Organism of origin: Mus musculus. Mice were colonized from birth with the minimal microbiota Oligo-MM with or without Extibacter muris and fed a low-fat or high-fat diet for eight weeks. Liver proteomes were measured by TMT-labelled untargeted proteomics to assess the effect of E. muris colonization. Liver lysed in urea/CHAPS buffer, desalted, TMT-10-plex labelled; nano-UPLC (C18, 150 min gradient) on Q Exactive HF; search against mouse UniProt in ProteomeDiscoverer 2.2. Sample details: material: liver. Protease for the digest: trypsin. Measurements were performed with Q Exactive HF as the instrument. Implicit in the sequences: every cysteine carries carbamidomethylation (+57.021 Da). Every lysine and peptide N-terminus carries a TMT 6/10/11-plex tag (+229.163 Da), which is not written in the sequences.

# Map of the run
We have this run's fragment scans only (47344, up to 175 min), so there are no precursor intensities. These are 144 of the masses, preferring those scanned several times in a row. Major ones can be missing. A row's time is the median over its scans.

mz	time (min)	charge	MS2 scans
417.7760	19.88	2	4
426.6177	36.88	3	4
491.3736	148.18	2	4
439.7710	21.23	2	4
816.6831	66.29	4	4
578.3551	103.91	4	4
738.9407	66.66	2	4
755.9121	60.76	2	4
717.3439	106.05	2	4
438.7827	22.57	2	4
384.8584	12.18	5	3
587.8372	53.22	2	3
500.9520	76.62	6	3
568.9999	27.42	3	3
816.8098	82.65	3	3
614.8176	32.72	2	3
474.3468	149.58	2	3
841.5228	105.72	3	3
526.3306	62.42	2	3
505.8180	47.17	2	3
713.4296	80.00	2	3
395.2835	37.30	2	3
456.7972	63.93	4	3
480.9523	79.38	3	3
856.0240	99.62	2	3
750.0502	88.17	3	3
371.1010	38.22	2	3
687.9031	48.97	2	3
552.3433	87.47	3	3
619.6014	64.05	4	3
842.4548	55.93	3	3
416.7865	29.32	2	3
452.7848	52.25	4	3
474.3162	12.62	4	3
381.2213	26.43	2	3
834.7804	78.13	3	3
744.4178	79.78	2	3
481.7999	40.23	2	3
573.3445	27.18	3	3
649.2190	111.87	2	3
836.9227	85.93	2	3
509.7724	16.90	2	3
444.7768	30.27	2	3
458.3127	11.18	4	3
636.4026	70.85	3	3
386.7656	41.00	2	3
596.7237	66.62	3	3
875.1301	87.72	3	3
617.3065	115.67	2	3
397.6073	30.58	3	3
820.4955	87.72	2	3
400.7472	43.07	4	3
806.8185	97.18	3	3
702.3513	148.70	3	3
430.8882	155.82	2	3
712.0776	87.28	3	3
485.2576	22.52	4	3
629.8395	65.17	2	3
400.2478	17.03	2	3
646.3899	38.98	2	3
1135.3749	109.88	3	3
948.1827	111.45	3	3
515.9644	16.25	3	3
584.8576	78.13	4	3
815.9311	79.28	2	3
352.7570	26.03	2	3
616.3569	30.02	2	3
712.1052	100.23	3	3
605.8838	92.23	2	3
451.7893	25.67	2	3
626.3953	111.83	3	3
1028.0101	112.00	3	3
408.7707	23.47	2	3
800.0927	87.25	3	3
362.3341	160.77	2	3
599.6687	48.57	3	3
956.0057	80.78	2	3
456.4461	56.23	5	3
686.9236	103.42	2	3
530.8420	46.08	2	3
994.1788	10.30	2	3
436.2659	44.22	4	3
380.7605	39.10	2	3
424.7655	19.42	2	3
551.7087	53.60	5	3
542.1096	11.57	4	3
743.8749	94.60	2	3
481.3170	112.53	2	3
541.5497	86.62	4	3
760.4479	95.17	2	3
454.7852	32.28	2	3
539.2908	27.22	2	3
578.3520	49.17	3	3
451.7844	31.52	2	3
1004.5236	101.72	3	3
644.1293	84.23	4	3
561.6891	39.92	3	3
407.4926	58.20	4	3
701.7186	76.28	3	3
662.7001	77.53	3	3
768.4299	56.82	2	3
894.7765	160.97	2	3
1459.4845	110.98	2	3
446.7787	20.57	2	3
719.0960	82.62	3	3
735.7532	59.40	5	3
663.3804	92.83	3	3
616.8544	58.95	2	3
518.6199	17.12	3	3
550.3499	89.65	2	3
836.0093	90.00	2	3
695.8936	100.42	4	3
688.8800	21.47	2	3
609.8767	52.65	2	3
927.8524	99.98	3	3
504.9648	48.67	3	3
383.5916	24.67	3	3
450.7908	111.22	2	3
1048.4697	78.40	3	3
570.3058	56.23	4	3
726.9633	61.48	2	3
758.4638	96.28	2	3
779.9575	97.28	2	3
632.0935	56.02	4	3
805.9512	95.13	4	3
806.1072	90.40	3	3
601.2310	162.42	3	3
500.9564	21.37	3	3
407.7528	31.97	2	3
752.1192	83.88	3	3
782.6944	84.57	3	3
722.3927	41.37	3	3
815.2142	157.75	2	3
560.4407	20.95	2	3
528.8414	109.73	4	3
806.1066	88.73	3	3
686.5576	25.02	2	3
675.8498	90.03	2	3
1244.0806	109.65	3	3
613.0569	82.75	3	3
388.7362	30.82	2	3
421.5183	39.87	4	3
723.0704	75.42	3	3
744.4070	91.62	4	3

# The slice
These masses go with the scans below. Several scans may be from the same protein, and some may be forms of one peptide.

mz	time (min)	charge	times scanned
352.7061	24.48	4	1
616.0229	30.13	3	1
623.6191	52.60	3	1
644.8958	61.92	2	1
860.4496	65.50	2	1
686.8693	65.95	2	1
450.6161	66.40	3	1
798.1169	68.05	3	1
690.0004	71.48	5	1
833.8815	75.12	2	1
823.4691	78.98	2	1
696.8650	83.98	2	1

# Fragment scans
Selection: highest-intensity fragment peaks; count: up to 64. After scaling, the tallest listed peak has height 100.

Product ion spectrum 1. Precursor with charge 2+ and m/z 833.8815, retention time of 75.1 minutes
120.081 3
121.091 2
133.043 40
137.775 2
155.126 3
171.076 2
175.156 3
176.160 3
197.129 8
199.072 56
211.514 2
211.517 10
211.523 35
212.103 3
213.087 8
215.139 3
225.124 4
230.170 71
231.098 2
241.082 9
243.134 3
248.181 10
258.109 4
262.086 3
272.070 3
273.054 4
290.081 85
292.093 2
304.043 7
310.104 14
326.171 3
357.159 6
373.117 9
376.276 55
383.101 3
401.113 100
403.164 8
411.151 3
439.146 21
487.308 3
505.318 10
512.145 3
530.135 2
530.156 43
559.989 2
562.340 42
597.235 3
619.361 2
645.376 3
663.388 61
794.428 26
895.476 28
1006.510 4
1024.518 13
Top candidate: unknown

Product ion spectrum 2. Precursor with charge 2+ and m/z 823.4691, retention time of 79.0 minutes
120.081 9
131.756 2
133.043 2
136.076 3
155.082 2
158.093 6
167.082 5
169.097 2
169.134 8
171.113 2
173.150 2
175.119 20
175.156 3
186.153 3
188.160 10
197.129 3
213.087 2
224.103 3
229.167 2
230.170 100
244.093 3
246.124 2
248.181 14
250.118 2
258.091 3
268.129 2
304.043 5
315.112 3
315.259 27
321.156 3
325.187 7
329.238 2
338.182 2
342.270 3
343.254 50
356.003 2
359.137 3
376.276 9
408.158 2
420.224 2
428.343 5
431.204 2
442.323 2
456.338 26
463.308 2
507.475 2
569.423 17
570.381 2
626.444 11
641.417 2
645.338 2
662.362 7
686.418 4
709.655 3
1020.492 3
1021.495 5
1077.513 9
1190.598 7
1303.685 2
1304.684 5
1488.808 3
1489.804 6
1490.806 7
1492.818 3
Top candidate: LLLGPCTPVQYR - almost certain
Assigned peaks: Imm-C(cam) (133.043) | Imm-Y (136.076) | GP internal (155.082) | y1-NH3+ (158.093) | PV-CO internal (169.134) | LG internal (171.113) | y1+ (175.119) | PV internal (197.129) | whole tag (230.170) | PC internal (258.091) | GPC internal (315.112) | a1+ (315.259) | y2-NH3+ (321.156) | PVQ internal (325.187) | y2+ (338.182) | b1+ (343.254) | PCT internal (359.137) | a2+ (428.343) | b2+ (456.338) | b3+ (569.423) | b4+ (626.444) | y5-NH3+ (645.338) | y5+ (662.362) | y8+ (1020.492) | y9+ (1077.513) | y10+ (1190.598) | y11+ (1303.685)

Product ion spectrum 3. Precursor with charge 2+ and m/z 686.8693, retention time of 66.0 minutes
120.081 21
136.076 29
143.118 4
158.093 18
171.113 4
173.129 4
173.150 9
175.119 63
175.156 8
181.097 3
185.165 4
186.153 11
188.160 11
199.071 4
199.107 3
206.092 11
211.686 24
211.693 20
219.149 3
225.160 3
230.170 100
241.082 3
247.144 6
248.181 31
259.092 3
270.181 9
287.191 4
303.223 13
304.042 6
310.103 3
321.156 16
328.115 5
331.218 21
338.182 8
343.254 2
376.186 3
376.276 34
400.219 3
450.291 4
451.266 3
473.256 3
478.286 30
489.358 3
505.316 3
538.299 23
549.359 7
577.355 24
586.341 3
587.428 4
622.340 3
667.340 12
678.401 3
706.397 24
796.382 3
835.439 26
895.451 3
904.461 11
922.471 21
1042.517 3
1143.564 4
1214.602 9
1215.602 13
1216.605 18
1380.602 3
Top candidate: TFVEESIYR - almost certain
Assigned peaks: Imm-F (120.081) | Imm-Y (136.076) | y1-NH3+ (158.093) | y1+ (175.119) | FV-CO internal (219.149) | whole tag (230.170) | EE-H2O internal (241.082) | FV internal (247.144) | EE internal (259.092) | a1+ (303.223) | y2-NH3+ (321.156) | b1+ (331.218) | y2+ (338.182) | FVE internal (376.186) | a2+ (450.291) | y3+ (451.266) | b2+ (478.286) | y4+ (538.299) | a3+ (549.359) | b3+ (577.355) | y5+ (667.340) | a4+ (678.401) | b4+ (706.397) | y6+ (796.382) | b5+ (835.439) | y7+ (895.451) | b6-H2O+ (904.461) | b6+ (922.471) | y8+ (1042.517)

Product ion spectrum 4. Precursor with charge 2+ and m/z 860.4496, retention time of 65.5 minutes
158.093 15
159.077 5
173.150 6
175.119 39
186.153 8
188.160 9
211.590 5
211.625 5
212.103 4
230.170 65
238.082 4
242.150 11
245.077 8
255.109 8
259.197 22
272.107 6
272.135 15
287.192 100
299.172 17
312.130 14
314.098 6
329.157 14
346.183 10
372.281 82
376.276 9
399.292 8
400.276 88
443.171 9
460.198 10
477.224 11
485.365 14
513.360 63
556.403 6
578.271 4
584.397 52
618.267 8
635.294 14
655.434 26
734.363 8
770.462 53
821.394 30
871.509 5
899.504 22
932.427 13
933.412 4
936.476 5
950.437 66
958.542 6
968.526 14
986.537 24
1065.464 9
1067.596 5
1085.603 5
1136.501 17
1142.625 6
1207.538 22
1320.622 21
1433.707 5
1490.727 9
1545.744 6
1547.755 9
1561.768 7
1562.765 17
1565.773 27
Top candidate: GILAADESVGTMGNR - almost certain
Assigned peaks: y1-NH3+ (158.093) | GT internal (159.077) | y1+ (175.119) | whole tag (230.170) | DE internal (245.077) | a1+ (259.197) | y2-NH3+ (272.135) | b1+ (287.192) | y3-NH3+ (329.157) | y3+ (346.183) | a2+ (372.281) | b2+ (400.276) | y4-NH3+ (460.198) | y4+ (477.224) | a3+ (485.365) | b3+ (513.360) | a4+ (556.403) | y5+ (578.271) | b4+ (584.397) | y6-NH3+ (618.267) | y6+ (635.294) | b5+ (655.434) | y7+ (734.363) | b6+ (770.462) | y8+ (821.394) | a7+ (871.509) | b7+ (899.504) | y9-H2O+ (932.427) | y9-NH3+ (933.412) | y9+ (950.437) | a8+ (958.542) | b8-H2O+ (968.526) | b8+ (986.537) | y10+ (1065.464) | b9-H2O+ (1067.596) | b9+ (1085.603) | y11+ (1136.501) | b10+ (1142.625) | y12+ (1207.538) | y13+ (1320.622) | y14+ (1433.707)

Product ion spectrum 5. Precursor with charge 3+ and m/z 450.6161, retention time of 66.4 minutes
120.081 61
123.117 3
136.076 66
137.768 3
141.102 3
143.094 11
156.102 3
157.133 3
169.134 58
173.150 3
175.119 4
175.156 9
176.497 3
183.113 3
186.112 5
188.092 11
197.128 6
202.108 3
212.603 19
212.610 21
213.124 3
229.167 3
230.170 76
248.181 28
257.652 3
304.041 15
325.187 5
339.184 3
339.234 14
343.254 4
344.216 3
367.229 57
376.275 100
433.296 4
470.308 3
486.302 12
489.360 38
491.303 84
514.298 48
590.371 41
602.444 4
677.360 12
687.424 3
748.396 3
Top candidate: HFYALLK - almost certain
Assigned peaks: Imm-F (120.081) | Imm-Y (136.076) | whole tag (230.170) | b2++ (257.652) | b3++ (339.184) | a1+ (339.234) | b1+ (367.229) | y1+ (376.275) | a2+ (486.302) | y2+ (489.360) | b2+ (514.298) | y3+ (602.444) | b3+ (677.360) | b4+ (748.396)

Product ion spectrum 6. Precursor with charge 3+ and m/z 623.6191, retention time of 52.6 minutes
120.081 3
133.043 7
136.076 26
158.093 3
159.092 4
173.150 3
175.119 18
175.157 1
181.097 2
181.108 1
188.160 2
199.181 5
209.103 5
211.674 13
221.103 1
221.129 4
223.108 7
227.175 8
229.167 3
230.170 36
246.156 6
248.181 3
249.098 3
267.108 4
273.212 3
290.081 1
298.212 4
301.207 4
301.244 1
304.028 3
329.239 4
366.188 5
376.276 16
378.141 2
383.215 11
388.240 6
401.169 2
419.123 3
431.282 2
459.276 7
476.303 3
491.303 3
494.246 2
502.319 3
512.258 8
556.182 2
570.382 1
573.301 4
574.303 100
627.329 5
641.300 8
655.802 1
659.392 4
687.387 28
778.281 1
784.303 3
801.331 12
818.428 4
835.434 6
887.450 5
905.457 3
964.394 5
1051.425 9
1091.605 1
Top candidate: ASADLMSYCEEHAR - almost certain
Assigned peaks: Imm-C(cam) (133.043) | Imm-Y (136.076) | y1-NH3+ (158.093) | y1+ (175.119) | HA-CO internal (181.108) | HA internal (209.103) | whole tag (230.170) | y2+ (246.156) | EH-H2O internal (249.098) | EH internal (267.108) | a1+ (273.212) | CE internal (290.081) | b1+ (301.207) | y3-NH3+ (366.188) | y3+ (383.215) | b2+ (388.240) | y6++ (401.169) | CEE internal (419.123) | a3+ (431.282) | b3+ (459.276) | y4-H2O+ (494.246) | y4+ (512.258) | CEEH internal (556.182) | b4+ (574.303) | y5+ (641.300) | a5+ (659.392) | b5+ (687.387) | y6-NH3+ (784.303) | y6+ (801.331) | b6+ (818.428) | b7-H2O+ (887.450) | b7+ (905.457) | y7+ (964.394) | y8+ (1051.425)

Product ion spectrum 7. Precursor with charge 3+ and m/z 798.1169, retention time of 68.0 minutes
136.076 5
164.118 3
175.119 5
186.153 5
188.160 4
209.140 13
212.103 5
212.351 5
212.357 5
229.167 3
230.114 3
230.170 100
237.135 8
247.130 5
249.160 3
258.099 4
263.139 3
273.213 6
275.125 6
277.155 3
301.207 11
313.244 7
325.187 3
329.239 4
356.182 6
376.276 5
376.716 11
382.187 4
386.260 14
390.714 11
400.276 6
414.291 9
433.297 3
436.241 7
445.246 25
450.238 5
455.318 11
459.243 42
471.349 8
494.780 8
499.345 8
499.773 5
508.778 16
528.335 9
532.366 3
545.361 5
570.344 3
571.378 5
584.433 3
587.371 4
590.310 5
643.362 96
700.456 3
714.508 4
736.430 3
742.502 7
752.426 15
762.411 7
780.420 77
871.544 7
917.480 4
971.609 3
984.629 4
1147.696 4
Top candidate: ALNDHHVYLEGTLLKPN - almost certain
Assigned peaks: Imm-Y (136.076) | HV-CO internal (209.140) | y2-H2O+ (212.103) | y2+ (230.114) | whole tag (230.170) | HV internal (237.135) | HH-CO internal (247.130) | YL-CO internal (249.160) | VY internal (263.139) | a1+ (273.213) | HH internal (275.125) | YL internal (277.155) | b1+ (301.207) | b5++ (390.714) | b2+ (414.291) | b6-H2O++ (450.238) | KP internal (455.318) | b6++ (459.243) | LK internal (471.349) | b7-H2O++ (499.773) | b7++ (508.778) | b3+ (528.335) | y3-NH3+ (570.344) | LLK internal (584.433) | y3+ (587.371) | b8++ (590.310) | b4+ (643.362) | y4+ (700.456) | a5+ (752.426) | b5-H2O+ (762.411) | b5+ (780.420) | b6+ (917.480) | y7+ (971.609)

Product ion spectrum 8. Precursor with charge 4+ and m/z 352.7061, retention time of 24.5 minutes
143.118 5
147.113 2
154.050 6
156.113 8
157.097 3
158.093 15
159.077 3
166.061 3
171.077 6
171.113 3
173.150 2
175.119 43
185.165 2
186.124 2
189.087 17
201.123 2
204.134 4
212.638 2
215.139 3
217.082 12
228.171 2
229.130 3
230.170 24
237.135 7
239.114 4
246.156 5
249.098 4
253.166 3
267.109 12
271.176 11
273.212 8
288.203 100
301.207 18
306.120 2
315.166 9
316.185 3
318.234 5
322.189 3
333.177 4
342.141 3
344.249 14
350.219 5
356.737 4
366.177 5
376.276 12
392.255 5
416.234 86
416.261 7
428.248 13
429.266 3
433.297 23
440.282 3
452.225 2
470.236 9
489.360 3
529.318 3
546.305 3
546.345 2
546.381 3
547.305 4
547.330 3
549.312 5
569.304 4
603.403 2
Top candidate: ARPSVDHGLAR - almost certain
Assigned peaks: y1-NH3+ (158.093) | y1+ (175.119) | y2-NH3+ (229.130) | whole tag (230.170) | y2+ (246.156) | a1+ (273.212) | b1+ (301.207) | y4+ (416.261) | b6++ (428.248) | b2-NH3+ (440.282)

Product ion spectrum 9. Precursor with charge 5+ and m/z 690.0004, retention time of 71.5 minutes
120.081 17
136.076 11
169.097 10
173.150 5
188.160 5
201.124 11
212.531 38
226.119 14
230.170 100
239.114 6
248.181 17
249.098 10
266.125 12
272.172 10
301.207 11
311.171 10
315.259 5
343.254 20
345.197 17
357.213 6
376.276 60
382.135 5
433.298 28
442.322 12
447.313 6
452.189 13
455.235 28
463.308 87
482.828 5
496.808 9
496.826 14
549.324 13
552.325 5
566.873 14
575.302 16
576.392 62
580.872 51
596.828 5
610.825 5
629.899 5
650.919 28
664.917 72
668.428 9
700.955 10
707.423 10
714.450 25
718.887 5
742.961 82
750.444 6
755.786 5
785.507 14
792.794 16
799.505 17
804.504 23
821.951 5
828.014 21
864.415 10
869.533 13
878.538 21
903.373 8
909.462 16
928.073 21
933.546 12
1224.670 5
Top candidate: LVSRPPLPAPAVGIGTVHQQQHEDILSK - almost certain
Assigned peaks: PA internal (169.097) | TV internal (201.124) | whole tag (230.170) | HQ internal (266.125) | a1+ (315.259) | b1+ (343.254) | y1+ (376.276) | HED internal (382.135) | b2+ (442.322) | y2+ (463.308) | b7++ (496.826) | y3+ (576.392) | b9++ (580.872) | b11++ (664.917) | b4-NH3+ (668.428) | b19+++ (707.423) | b12++ (714.450) | y10-H2O++ (718.887) | b13++ (742.961) | b21+++ (792.794) | b14++ (799.505) | y5+ (804.504) | b15++ (828.014) | b16-H2O++ (869.533) | b16++ (878.538) | b17++ (928.073) | y6+ (933.546)

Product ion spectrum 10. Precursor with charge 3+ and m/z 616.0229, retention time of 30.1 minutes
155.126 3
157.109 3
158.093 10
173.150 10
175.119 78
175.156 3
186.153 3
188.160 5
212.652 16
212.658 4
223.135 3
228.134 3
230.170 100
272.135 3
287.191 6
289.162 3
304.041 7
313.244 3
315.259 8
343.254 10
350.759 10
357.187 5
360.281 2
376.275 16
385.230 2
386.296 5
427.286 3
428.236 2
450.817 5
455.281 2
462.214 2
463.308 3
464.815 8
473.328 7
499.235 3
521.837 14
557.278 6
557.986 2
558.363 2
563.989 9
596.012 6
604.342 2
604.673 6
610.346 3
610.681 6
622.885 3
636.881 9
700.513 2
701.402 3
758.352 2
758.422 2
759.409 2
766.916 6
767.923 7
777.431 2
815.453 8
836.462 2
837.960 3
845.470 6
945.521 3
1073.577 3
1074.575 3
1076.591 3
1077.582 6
Top candidate: IKVENTEENRR - almost certain
Assigned peaks: y1-H2O+ (157.109) | y1-NH3+ (158.093) | y1+ (175.119) | y3++ (223.135) | whole tag (230.170) | a1+ (315.259) | b1+ (343.254) | b2++ (350.759) | y3-NH3+ (428.236) | b4++ (464.815) | b5++ (521.837) | y4-NH3+ (557.278) | precursor-NH3+++ (610.346) | b7++ (636.881) | b2+ (700.513) | b8++ (701.402) | b9++ (758.422)

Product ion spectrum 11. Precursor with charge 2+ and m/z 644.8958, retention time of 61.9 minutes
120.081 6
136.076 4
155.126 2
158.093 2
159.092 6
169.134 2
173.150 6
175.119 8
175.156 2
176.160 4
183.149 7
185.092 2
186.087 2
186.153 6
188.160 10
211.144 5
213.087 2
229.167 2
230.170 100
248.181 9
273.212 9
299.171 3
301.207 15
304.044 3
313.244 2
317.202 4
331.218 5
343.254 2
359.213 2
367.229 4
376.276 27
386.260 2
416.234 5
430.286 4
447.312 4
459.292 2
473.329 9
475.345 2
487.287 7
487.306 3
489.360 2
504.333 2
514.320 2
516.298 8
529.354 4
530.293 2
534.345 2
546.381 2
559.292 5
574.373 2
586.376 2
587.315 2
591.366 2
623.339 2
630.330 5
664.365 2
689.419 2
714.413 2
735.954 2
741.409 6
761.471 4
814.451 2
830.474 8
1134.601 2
Top candidate: ADVDLAVK - almost certain
Assigned peaks: whole tag (230.170) | a1+ (273.212) | b1+ (301.207) | y1+ (376.276) | b2+ (416.234) | y2+ (475.345) | a3+ (487.306) | y3-NH3+ (529.354) | y3+ (546.381) | b4+ (630.330) | b6+ (814.451)

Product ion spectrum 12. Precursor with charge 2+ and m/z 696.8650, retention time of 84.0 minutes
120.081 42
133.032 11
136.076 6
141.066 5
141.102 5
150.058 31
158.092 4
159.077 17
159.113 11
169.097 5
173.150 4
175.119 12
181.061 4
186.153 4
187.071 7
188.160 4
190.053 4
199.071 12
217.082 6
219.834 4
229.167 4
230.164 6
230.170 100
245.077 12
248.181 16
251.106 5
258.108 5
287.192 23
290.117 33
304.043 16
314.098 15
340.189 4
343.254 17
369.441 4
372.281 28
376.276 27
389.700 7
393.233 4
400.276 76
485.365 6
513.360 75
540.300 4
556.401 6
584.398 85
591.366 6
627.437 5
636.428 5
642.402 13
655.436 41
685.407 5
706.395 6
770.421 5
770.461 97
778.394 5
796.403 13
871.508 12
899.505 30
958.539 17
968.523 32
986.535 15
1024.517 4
Relative to scan 4, the neutral mass is about 327.17 Da lighter. Shared peaks include scan 4's b1+, b2+, b3+, b4+, b5+, b6+, b7+ and b8+. Moved by the same mass: scan 4's y4+ to 150.058 (y1+ here), y5+ to 251.106 (y2+ here).
Top candidate: GILAADESVGTM - almost certain
Assigned peaks: GT-H2O internal (141.066) | y1+ (150.058) | GT internal (159.077) | AD internal (187.071) | ES-H2O internal (199.071) | ES internal (217.082) | whole tag (230.170) | DE internal (245.077) | y2+ (251.106) | AAD internal (258.108) | b1+ (287.192) | y3-H2O+ (290.117) | a2+ (372.281) | b2+ (400.276) | a3+ (485.365) | b3+ (513.360) | a4+ (556.401) | b4+ (584.398) | a5+ (627.437) | b5+ (655.436) | b6+ (770.461) | a7+ (871.508) | b7+ (899.505) | a8+ (958.539) | b8-H2O+ (968.523) | b8+ (986.535)

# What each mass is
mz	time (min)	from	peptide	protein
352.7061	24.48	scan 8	ARPSVDHGLAR	Dhtkd1
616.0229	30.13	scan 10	IKVENTEENRR	Aldob
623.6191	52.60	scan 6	ASADLMSYCEEHAR	Gng12
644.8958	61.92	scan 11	ADVDLAVK	Aldh1b1
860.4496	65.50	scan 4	GILAADESVGTMGNR	Aldob
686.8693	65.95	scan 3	TFVEESIYR	Aldh1b1
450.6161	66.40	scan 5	HFYALLK	Dhtkd1
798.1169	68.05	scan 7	ALNDHHVYLEGTLLKPN	Aldob
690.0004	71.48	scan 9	LVSRPPLPAPAVGIGTVHQQQHEDILSK	Dhtkd1
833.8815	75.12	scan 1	unassigned	-
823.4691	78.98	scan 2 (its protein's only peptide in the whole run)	LLLGPCTPVQYR	Fmo5 (rests on one peptide)
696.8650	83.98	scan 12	GILAADESVGTM	Aldob

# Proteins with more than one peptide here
- Scans 3 and 11: 2 peptides of Aldehyde dehydrogenase X, mitochondrial (Aldh1b1, Q9CZS1). These scans cover residues 76-83 and 327-335 of its 519 residues.
- Scans 4, 7, 10 and 12: 4 peptides of Fructose-bisphosphate aldolase B (Aldob, Q91Y97). These scans cover residues 29-43, 47-57 and 216-232 of its 364 residues.
- Scans 5, 8 and 9: 3 peptides of 2-oxoadipate dehydrogenase complex component E1 (Dhtkd1, A2ATU0). These scans cover residues 49-59, 813-819 and 890-917 of its 921 residues.